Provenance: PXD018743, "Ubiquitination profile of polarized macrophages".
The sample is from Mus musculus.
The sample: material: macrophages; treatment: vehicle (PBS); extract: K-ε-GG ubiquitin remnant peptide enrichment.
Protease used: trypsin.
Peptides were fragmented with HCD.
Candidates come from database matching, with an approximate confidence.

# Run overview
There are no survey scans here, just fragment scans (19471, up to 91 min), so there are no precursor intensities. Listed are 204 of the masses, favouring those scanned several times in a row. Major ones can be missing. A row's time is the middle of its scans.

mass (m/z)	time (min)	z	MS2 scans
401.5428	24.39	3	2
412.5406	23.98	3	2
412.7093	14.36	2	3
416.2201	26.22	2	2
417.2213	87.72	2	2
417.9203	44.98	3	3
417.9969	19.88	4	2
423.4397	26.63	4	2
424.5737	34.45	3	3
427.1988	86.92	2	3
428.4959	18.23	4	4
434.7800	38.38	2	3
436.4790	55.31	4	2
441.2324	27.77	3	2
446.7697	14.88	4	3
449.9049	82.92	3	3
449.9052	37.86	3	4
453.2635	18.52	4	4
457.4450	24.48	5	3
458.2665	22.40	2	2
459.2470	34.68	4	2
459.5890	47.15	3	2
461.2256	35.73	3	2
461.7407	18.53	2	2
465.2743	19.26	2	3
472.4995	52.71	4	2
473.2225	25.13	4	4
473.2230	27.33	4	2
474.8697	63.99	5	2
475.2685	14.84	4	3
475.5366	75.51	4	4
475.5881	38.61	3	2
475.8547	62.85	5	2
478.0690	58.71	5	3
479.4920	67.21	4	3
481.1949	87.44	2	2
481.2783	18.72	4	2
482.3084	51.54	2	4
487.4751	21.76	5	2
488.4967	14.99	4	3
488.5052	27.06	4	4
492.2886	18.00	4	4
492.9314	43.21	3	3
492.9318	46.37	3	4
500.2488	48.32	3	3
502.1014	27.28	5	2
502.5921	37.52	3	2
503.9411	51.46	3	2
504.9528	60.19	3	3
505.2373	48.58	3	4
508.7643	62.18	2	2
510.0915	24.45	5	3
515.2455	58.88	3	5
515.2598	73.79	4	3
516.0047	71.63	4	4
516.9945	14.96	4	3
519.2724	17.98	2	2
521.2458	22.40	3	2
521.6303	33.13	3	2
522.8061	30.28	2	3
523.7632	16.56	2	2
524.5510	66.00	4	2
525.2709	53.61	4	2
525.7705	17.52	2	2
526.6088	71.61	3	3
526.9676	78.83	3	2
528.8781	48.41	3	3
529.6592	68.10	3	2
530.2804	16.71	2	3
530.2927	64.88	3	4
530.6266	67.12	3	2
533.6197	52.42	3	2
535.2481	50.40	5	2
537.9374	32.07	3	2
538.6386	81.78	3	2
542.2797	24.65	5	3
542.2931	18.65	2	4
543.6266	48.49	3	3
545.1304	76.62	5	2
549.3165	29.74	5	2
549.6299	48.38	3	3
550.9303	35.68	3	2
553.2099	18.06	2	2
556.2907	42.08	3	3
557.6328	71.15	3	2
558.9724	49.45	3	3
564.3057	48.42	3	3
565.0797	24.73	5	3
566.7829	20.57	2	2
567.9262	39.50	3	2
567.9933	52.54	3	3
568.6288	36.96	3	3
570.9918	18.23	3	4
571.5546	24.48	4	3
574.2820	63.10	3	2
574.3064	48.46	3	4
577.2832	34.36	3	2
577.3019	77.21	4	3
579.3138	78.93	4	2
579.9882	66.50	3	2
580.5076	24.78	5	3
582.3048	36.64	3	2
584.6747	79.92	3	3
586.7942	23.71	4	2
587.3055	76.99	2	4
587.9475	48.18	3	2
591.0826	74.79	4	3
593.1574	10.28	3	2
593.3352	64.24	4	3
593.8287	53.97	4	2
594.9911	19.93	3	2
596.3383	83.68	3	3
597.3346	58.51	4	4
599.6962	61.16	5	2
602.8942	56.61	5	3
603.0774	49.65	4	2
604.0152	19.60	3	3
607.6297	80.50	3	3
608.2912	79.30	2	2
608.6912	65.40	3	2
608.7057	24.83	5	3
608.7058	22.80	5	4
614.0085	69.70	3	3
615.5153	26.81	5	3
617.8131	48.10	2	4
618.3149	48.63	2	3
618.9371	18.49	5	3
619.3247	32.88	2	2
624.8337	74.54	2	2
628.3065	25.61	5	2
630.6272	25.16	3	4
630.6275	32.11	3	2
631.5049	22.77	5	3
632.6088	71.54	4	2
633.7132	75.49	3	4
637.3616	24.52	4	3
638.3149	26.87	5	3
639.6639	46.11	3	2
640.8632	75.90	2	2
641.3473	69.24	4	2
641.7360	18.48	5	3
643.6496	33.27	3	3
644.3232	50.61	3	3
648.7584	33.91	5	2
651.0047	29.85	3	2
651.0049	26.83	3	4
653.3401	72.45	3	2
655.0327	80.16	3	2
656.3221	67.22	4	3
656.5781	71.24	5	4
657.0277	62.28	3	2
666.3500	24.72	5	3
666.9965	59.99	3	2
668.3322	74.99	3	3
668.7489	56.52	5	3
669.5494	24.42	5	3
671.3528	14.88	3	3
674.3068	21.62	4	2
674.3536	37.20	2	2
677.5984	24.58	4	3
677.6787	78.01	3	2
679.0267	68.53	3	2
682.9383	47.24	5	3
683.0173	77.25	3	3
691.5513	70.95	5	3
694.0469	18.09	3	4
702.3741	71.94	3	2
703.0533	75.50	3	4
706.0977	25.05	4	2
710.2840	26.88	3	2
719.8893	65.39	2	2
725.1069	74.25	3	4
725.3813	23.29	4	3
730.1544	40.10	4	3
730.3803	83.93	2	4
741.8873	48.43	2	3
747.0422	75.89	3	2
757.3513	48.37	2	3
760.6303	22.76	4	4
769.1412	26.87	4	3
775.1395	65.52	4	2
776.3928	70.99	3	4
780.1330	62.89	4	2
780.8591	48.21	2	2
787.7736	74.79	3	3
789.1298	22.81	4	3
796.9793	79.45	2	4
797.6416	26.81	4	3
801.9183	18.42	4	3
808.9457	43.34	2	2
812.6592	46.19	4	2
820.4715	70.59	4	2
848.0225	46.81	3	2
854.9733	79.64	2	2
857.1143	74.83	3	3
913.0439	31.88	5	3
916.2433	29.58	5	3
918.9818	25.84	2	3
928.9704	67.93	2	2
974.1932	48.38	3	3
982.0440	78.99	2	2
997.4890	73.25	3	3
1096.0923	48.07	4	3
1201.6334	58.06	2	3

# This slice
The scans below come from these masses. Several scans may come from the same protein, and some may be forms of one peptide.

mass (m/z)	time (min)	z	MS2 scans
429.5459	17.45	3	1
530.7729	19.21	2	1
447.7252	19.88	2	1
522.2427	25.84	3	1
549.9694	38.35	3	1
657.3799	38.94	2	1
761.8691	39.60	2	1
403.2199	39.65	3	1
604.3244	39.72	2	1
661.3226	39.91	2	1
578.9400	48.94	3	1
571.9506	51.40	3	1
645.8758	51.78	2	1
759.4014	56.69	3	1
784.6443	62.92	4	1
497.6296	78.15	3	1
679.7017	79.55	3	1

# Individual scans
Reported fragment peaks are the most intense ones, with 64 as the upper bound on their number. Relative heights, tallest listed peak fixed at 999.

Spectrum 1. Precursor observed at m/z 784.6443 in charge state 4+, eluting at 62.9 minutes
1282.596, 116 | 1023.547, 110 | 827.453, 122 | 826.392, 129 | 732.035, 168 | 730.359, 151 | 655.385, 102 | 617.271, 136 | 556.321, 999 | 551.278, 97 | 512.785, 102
Leading candidate: SSEEALIVPPDAVAVDC[+57.0215]K[+114.0429]DPGDVVPVGQR via the M+2 peak (tentative)
Protein: Integral membrane protein 2B (Itm2b, O89051), if the peptide is right
Labelled peaks:
y5	556.321
b7	730.359
b6	617.271
b10	1023.547
y6	655.385
internal PPDAVA	551.278

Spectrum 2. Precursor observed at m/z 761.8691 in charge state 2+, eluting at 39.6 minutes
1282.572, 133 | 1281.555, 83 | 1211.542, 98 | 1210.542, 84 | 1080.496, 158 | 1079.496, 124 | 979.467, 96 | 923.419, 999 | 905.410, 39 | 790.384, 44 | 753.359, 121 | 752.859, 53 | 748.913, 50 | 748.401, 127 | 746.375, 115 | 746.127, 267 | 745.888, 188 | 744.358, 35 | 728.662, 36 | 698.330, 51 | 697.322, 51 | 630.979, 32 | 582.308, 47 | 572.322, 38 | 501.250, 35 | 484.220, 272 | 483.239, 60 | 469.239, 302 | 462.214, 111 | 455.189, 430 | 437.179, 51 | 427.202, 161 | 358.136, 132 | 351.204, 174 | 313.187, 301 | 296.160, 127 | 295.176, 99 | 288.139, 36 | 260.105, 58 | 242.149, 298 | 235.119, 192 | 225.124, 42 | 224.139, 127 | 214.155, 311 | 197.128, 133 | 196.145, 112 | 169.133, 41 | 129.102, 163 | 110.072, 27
Leading candidate: QLAMGVPEK[+114.0429]PHSD (firm)
Protein: Insulin-induced gene 1 protein (Insig1, Q8BGI3)
Labelled peaks:
y7	923.419
y4	455.189
a2	214.155
internal PEK[+114.0429]	469.239
b3	313.187
b2	242.149
b5-NH3	484.220
internal PH	235.119
b4-NH3	427.202
y9 isotope	1080.496
internal VP	197.128
y3	358.136
b3-NH3	296.160
b2-H2O	224.139
y9	1079.496
precursor-NH3^2	753.359
y7^2	462.214
b3-H2O	295.176
y10 isotope	1211.542
y10	1210.542
b5-H2O	483.239
internal AMG	260.105
precursor-H2O^2	752.859
y5	697.322
y4-H2O	437.179
b6-H2O	582.308
internal PEK[+114.0429]PHS	790.384
b2-NH3	225.124
internal VP-CO	169.133
y7-H2O	905.410
internal MGV	288.139
b5	501.250
immonium H	110.072

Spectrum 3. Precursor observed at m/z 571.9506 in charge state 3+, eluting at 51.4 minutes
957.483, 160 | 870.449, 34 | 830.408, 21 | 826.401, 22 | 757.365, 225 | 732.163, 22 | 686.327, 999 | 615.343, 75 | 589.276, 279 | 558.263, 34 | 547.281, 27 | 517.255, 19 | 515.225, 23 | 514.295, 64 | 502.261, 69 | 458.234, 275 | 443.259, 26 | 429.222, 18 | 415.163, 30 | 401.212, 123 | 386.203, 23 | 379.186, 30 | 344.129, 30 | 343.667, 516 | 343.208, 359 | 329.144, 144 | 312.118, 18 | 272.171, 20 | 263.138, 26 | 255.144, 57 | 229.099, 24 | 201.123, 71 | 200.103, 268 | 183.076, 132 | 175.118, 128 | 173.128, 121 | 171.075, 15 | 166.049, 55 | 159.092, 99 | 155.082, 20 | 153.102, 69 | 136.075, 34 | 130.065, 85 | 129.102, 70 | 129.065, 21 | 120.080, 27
Leading candidate: AQEWK[+114.0429]SLAPMDAPR (firm)
Protein: Kelch-like protein 9 (Klhl9, Q6ZPT1)
Labelled peaks:
y6	686.327
y6^2	343.667
y3	343.208
y5	589.276
y4	458.234
b2	200.103
b5	757.365
b7	957.483
b3	329.144
b2-NH3	183.076
y1	175.118
internal SL-CO	173.128
immonium W	159.092
internal SL	201.123
internal K[+114.0429]SLA	514.295
y2-NH3	255.144
y8	870.449
internal EWK[+114.0429]	558.263
internal APMD	415.163
b5^2	379.186
internal PMD	344.129
internal K[+114.0429]SL	443.259
internal PM	229.099
b4	515.225
y2	272.171
b3-NH3	312.118
internal WK[+114.0429]	429.222

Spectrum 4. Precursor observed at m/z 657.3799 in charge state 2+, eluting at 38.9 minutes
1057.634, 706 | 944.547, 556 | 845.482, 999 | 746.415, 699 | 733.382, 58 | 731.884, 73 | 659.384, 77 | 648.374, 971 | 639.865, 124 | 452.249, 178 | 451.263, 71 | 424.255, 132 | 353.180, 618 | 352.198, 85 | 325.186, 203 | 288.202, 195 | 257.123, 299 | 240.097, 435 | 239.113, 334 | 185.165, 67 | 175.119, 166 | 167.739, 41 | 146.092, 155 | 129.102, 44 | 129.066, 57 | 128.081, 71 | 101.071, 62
Leading candidate: QQLVVSK[+114.0429]ELR (firm)
Protein: Kelch-like protein 9 (Klhl9, Q6ZPT1) (or a close relative)
Labelled peaks:
y6	845.482
precursor-H2O^2	648.374
y8	1057.634
y5	746.415
b3-NH3	353.180
y7	944.547
b2-NH3	240.097
b2-H2O	239.113
b2	257.123
y2	288.202
b4-NH3	452.249
y1	175.119
b3-H2O	352.198
y4	659.384
b4-H2O	451.263
a1	101.071

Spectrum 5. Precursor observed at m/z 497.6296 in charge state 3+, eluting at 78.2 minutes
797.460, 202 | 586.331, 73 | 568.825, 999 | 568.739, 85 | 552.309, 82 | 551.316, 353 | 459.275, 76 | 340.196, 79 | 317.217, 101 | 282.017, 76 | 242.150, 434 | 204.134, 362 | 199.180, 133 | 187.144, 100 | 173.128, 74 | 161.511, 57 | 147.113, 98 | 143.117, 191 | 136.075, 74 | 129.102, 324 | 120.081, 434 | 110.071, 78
Leading candidate: AGLIPK[+114.0429]FVSFLGK (firm)
Protein: Importin subunit alpha-1 (Kpna2, P52293)
Labelled peaks:
y9^2	568.825
b3	242.150
immonium F	120.081
y2	204.134
y5	551.316
y1-H2O	129.102
y7	797.460
y3	317.217
y1	147.113
internal PK[+114.0429]	340.196
internal PK[+114.0429]FV	586.331

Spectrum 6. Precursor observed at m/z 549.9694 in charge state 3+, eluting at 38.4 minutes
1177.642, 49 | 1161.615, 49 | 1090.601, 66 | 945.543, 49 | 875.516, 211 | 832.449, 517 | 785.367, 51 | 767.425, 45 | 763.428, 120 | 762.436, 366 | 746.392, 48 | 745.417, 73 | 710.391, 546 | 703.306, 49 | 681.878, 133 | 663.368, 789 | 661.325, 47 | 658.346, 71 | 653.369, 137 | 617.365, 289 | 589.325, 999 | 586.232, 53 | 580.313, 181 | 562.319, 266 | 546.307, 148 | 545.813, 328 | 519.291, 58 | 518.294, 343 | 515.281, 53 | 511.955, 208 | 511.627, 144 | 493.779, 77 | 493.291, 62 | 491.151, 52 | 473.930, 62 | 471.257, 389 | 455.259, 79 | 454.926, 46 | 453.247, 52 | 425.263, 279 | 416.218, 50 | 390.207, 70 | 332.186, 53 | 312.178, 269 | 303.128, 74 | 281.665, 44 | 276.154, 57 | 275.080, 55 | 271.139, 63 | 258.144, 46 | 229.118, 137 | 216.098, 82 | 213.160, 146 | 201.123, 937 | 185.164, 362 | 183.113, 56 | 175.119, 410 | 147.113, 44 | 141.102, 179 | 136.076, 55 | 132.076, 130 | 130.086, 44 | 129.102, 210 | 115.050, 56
Leading candidate: DLK[+114.0429]SSQLVTHLHR (firm)
Protein: Class E basic helix-loop-helix protein 40 (Bhlhe40, O35185)
Labelled peaks:
y10^2	589.325
a2	201.123
y5	663.368
y11^2	710.391
y1	175.119
b3	471.257
y6	762.436
internal LV-CO	185.164
y9^2	545.813
y3	425.263
y2	312.178
y4	562.319
y7	875.516
y10-H2O^2	580.313
internal LV	213.160
y12^3	511.627
b2	229.118
internal SQ	216.098
y8-NH3^2	493.779
internal SSQ	303.128
y6-NH3	745.417
y9	1090.601
b4-NH3^2	271.139
y11^3	473.930
y8-H2O^2	493.291
y5^2	332.186
b3-H2O	453.247
y10	1177.642
y4^2	281.665

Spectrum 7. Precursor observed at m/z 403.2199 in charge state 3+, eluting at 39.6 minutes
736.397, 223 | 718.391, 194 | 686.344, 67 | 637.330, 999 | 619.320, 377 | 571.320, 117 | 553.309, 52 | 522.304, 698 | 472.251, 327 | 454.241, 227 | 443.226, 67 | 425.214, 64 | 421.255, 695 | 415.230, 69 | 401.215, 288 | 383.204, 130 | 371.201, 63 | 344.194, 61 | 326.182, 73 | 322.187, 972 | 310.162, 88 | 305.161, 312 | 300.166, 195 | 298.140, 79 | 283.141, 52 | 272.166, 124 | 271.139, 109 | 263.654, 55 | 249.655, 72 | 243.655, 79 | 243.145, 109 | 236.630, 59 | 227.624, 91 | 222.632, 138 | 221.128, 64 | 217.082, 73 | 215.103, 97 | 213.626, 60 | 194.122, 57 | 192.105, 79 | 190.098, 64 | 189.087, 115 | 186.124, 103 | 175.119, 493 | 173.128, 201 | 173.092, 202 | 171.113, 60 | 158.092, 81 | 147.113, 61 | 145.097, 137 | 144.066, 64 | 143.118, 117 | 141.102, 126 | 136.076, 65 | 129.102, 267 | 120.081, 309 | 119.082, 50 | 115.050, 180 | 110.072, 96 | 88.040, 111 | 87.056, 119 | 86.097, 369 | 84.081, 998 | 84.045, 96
Leading candidate: GK[+114.0429]TAVDTVFR (firm)
Protein: Kelch-like protein 9 (Klhl9, Q6ZPT1) (or a close relative)
Labelled peaks:
y5	637.330
y2	322.187
y4	522.304
y3	421.255
y1	175.119
y5-H2O	619.320
b4	472.251
y2-NH3	305.161
immonium F	120.081
b3	401.215
b4-H2O	454.241
y6	736.397
internal TA	173.092
b2	300.166
y6-H2O	718.391
internal TA-CO	145.097
b3-H2O	383.204
internal AV-CO	143.118
b5	571.320
internal DT-CO	189.087
immonium D	88.040
internal VD	215.103
b4-H2O^2	227.624
y5-H2O^2	310.162
y1-NH3	158.092
b3-H2O^2	192.105
internal K[+114.0429]T-H2O	326.182
internal DT	217.082
internal K[+114.0429]TA	415.230
b6	686.344
internal K[+114.0429]T	344.194
internal AV	171.113
b4^2	236.630
b5-H2O	553.309
b2-NH3	283.141

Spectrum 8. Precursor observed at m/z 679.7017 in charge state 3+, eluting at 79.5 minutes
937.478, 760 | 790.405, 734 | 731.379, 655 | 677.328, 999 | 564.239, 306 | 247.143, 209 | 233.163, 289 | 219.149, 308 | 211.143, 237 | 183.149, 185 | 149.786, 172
Leading candidate: VFIK[+114.0429]APESLFLLEEMR via the M+1 peak (good)
Protein: Unconventional myosin-Ie (Myo1e, E9Q634)
Labelled peaks:
y5	677.328
y7	937.478
y6	790.405
a2	219.149
y4	564.239
b2	247.143

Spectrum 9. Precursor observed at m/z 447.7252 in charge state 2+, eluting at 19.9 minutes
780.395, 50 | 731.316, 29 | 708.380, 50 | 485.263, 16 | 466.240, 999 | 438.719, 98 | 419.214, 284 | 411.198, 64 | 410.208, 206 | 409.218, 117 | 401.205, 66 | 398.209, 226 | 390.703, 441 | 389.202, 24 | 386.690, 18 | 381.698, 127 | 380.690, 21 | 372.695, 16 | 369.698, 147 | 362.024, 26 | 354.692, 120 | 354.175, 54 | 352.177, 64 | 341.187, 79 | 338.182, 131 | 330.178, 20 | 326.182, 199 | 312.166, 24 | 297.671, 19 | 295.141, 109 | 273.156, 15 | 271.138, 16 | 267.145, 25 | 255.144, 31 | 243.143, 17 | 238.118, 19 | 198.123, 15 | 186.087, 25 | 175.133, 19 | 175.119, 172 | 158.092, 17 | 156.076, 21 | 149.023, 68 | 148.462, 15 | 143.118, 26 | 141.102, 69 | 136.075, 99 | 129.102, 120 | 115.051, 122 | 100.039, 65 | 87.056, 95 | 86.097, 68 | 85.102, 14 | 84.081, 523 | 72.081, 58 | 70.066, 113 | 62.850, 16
Leading candidate: [+42.0106]-GSK[+114.0429]GAYR (firm)
Protein: Unconventional myosin-Ie (Myo1e, E9Q634)
Labelled peaks:
y4	466.240
y6^2	398.209
y1	175.119
y2	338.182
y5^2	354.692
y3	409.218
immonium Y	136.075
precursor-H2O^2	438.719
b1	100.039
b3-H2O	411.198
y5	708.380
y6-H2O^2	389.202
y1-NH3	158.092

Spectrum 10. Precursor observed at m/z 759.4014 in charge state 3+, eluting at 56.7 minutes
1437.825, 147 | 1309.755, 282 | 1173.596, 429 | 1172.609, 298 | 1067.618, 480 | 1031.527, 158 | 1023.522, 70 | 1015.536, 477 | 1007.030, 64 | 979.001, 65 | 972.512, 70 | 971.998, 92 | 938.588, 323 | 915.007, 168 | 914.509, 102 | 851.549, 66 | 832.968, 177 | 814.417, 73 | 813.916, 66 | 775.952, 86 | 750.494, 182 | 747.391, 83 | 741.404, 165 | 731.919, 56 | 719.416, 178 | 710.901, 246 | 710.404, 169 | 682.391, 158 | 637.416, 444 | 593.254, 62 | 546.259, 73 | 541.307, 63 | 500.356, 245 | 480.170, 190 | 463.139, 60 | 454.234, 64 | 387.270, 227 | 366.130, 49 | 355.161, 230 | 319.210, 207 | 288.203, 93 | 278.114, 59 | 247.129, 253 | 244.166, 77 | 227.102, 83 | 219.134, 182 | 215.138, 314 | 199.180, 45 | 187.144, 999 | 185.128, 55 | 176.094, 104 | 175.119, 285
Leading candidate: not identified

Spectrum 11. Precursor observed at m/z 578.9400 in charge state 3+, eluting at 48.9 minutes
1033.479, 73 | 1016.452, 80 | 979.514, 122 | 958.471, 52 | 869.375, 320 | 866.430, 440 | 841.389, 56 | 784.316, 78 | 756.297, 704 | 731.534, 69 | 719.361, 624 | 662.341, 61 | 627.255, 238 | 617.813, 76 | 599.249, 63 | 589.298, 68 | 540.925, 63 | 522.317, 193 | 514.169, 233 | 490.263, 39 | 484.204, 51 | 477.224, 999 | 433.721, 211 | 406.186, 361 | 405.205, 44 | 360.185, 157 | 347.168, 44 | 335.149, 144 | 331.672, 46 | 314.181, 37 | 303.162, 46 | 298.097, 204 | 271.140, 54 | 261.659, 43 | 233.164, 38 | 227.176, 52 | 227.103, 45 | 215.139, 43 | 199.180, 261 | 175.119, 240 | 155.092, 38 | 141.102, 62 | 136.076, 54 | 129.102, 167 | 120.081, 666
Leading candidate: HC[+57.0215]SELELFK[+114.0429]AAC[+57.0215]R (firm)
Protein: Kelch-like protein 9 (Klhl9, Q6ZPT1)
Labelled peaks:
y4	477.224
b6	756.297
immonium F	120.081
y5	719.361
y6	866.430
y3	406.186
b7	869.375
y1	175.119
b5	627.255
b4	514.169
y6^2	433.721
b2	298.097
y5^2	360.185
y2	335.149
y7	979.514
b8	1016.452
a7	841.389
y7^2	490.263
internal K[+114.0429]A	314.181

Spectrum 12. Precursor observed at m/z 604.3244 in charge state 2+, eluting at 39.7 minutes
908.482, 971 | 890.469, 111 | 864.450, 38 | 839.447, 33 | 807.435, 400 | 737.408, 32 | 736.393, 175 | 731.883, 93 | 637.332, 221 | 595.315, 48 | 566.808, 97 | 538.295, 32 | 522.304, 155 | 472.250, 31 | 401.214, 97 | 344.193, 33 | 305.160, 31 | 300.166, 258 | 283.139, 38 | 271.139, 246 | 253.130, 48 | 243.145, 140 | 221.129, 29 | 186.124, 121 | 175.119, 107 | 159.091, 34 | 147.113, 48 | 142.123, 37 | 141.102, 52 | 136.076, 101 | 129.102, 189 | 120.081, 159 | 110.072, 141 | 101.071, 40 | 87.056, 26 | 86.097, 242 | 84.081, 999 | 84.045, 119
Same neutral mass as scan 7, at another charge and at about the same time. Shared peaks include scan 7's b2, b3, b4, y1, y4, y5 and y6.
Leading candidate: GK[+114.0429]TAVDTVFR (firm)
Protein: Kelch-like protein 9 (Klhl9, Q6ZPT1) (or a close relative)
Labelled peaks:
y8	908.482
y7	807.435
b2	300.166
y5	637.332
y6	736.393
immonium F	120.081
y4	522.304
y8-H2O	890.469
y1	175.119
b3	401.214
y9-H2O^2	566.808
precursor-H2O^2	595.315
b2-NH3	283.139
internal K[+114.0429]T	344.193
y2-NH3	305.160
b4	472.250

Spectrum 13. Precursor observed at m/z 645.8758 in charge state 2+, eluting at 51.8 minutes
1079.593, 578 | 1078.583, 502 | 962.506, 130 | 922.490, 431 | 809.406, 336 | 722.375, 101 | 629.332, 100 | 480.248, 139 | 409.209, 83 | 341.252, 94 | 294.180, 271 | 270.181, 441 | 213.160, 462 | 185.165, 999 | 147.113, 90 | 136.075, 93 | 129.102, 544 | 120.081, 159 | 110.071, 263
Leading candidate: LVGVLSK[+114.0429]ADFK (firm)
Protein: Importin subunit alpha-1 (Kpna2, P52293)
Labelled peaks:
a2	185.165
y9 isotope	1079.593
y1-H2O	129.102
y9	1078.583
b2	213.160
b3	270.181
y7	922.490
y6	809.406
y2	294.180
immonium F	120.081
y4	480.248
y5	722.375
y1	147.113
y3	409.209

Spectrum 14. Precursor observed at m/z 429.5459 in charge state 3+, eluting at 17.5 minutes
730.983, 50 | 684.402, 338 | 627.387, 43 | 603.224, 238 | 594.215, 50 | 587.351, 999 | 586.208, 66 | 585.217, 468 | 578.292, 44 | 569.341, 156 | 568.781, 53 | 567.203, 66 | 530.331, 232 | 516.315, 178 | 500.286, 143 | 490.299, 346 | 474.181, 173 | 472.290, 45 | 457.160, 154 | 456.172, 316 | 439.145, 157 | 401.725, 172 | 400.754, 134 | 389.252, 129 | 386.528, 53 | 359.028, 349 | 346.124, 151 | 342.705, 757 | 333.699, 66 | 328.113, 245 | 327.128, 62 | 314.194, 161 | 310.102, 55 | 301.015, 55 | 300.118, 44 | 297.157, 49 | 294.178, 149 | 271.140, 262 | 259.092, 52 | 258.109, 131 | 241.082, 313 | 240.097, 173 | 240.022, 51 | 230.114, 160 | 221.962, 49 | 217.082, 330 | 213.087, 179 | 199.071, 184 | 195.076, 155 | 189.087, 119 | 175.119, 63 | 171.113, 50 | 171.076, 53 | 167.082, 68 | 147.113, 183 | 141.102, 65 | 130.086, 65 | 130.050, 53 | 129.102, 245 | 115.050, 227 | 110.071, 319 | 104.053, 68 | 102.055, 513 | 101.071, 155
Leading candidate: QESEEPPTK[+114.0429]K (firm)
Protein: Class E basic helix-loop-helix protein 40 (Bhlhe40, O35185)
Labelled peaks:
y4	587.351
y5^2	342.705
immonium E	102.055
b5-H2O	585.217
y3	490.299
y5	684.402
internal ES	217.082
b4-H2O	456.172
b2-NH3	241.082
y1-H2O	129.102
b3-NH3	328.113
b5	603.224
internal ES-H2O	199.071
y1	147.113
b4	474.181
b2-H2O	240.097
a2	230.114
y4-H2O	569.341
a1	101.071
b4-NH3	457.160
internal ESE	346.124
y4^2	294.178
b2	258.109
y2	389.252
internal ES-CO	189.087
y5-H2O^2	333.699
y1-NH3	130.086
b3-H2O	327.128
internal EE	259.092
y3-H2O	472.290

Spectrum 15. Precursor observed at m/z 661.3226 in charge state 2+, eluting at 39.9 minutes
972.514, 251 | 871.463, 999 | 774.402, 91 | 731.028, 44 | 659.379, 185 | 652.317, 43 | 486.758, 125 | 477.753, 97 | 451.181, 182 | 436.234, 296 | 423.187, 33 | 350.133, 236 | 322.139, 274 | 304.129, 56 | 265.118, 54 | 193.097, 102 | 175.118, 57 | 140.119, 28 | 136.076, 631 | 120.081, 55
Leading candidate: [+42.0106]-SGYTPDEK[+114.0429]LR (firm)
Protein: NADH dehydrogenase [ubiquinone] 1 beta subcomplex subunit 6 (Ndufb6, Q3UIU2)
Labelled peaks:
y6	871.463
immonium Y	136.076
y6^2	436.234
a3	322.139
y7	972.514
b3	350.133
y4	659.379
b4	451.181
y7^2	486.758
y7-H2O^2	477.753
y5	774.402
y1	175.118
internal YT	265.118
precursor-H2O^2	652.317
a4	423.187

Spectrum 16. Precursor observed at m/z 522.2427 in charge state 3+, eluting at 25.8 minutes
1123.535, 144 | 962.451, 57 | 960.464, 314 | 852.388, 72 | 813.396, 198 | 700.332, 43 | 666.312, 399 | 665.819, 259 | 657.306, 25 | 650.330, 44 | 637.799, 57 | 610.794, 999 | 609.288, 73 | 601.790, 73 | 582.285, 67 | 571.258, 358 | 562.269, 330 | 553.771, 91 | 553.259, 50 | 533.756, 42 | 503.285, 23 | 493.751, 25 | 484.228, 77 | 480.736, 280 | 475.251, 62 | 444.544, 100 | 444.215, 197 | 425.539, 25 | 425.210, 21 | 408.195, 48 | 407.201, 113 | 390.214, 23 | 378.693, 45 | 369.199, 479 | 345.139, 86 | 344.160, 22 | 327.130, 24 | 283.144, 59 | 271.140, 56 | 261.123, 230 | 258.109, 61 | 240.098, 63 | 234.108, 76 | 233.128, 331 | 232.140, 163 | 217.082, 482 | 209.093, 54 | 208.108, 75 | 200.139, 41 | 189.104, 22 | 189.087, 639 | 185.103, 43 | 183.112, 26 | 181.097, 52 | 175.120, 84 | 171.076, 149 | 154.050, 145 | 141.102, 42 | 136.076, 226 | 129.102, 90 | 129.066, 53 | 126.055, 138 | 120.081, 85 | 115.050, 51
Leading candidate: SEQPYFK[+114.0429]SDHGR (firm)
Protein: Class E basic helix-loop-helix protein 40 (Bhlhe40, O35185)
Labelled peaks:
y9^2	610.794
a2	189.087
b2	217.082
y3	369.199
y10-NH3^2	666.312
y5	571.258
internal PY-CO	233.128
y8^2	562.269
y7	960.464
y7^2	480.736
y10-H2O^2	665.819
internal PY	261.123
immonium Y	136.076
y6	813.396
y2	232.140
y8	1123.535
y6^2	407.201
b3	345.139
immonium F	120.081
y1	175.120
y4	484.228
y9-H2O^2	601.790
internal PYFK[+114.0429]SD	852.388
internal EQ-H2O	240.098
internal EQ	258.109
y8-H2O^2	553.259
internal PYFK[+114.0429]	650.330
y3^2	185.103
b3-H2O	327.130
internal FK[+114.0429]	390.214

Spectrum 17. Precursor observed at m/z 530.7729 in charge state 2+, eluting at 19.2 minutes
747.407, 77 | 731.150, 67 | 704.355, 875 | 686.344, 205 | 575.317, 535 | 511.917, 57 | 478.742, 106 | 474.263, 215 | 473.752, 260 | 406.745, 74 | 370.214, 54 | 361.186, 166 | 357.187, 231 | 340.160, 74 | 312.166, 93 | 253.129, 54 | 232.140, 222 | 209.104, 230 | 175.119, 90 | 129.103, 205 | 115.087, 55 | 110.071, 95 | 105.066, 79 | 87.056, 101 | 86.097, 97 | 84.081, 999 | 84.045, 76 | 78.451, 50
Leading candidate: NK[+114.0429]ETLEGR (firm)
Protein: Mediator of RNA polymerase II transcription subunit 27 (Med27, Q9DB40) (or a close relative)
Labelled peaks:
y6	704.355
y5	575.317
y7^2	473.752
b2	357.187
y2	232.140
y4	474.263
y6-H2O	686.344
y3	361.186
a1	87.056
immonium L/I	86.097
y1	175.119
immonium E-H2O	84.045
b2-NH3	340.160

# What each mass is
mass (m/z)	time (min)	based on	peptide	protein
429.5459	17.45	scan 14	QESEEPPTK[+114.0429]K	Bhlhe40
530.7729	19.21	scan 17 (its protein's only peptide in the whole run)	NK[+114.0429]ETLEGR	Med27 (or a close relative) (rests on one peptide)
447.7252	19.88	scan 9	[+42.0106]-GSK[+114.0429]GAYR	Myo1e
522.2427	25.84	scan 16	SEQPYFK[+114.0429]SDHGR	Bhlhe40
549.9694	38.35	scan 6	DLK[+114.0429]SSQLVTHLHR	Bhlhe40
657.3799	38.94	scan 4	QQLVVSK[+114.0429]ELR	Klhl9 (or a close relative)
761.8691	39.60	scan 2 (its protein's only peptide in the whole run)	QLAMGVPEK[+114.0429]PHSD	Insig1 (rests on one peptide)
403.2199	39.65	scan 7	GK[+114.0429]TAVDTVFR	Klhl9 (or a close relative)
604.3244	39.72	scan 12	GK[+114.0429]TAVDTVFR	Klhl9 (or a close relative)
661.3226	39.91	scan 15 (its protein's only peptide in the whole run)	[+42.0106]-SGYTPDEK[+114.0429]LR	Ndufb6 (rests on one peptide)
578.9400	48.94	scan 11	HC[+57.0215]SELELFK[+114.0429]AAC[+57.0215]R	Klhl9
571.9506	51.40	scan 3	AQEWK[+114.0429]SLAPMDAPR	Klhl9
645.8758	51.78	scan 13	LVGVLSK[+114.0429]ADFK	Kpna2
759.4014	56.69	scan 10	unlabelled	-
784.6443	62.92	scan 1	SSEEALIVPPDAVAVDC[+57.0215]K[+114.0429]DPGDVVPVGQR via the M+2 peak (uncertain)	Itm2b, if the peptide is right
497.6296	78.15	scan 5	AGLIPK[+114.0429]FVSFLGK	Kpna2
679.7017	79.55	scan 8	VFIK[+114.0429]APESLFLLEEMR via the M+1 peak	Myo1e

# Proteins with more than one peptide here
- Scans 3, 4, 7, 11 and 12: 4 peptides of Kelch-like protein 9 (Klhl9, Q6ZPT1). These scans cover residues 209-221, 309-318, 324-337 and 362-371 of its 617 residues. 2 of the peptides could also come from a close relative.
- Scans 5 and 13: 2 peptides of Importin subunit alpha-1 (Kpna2, P52293). These scans cover residues 118-130 and 382-392 of its 529 residues.
- Scans 6, 14 and 16: 3 peptides of Class E basic helix-loop-helix protein 40 (Bhlhe40, O35185). These scans cover residues 165-177, 256-267 and 280-289 of its 411 residues.
- Scans 8 and 9: 2 peptides of Unconventional myosin-Ie (Myo1e, E9Q634). These scans cover residues 2-8 and 676-691 of its 1107 residues.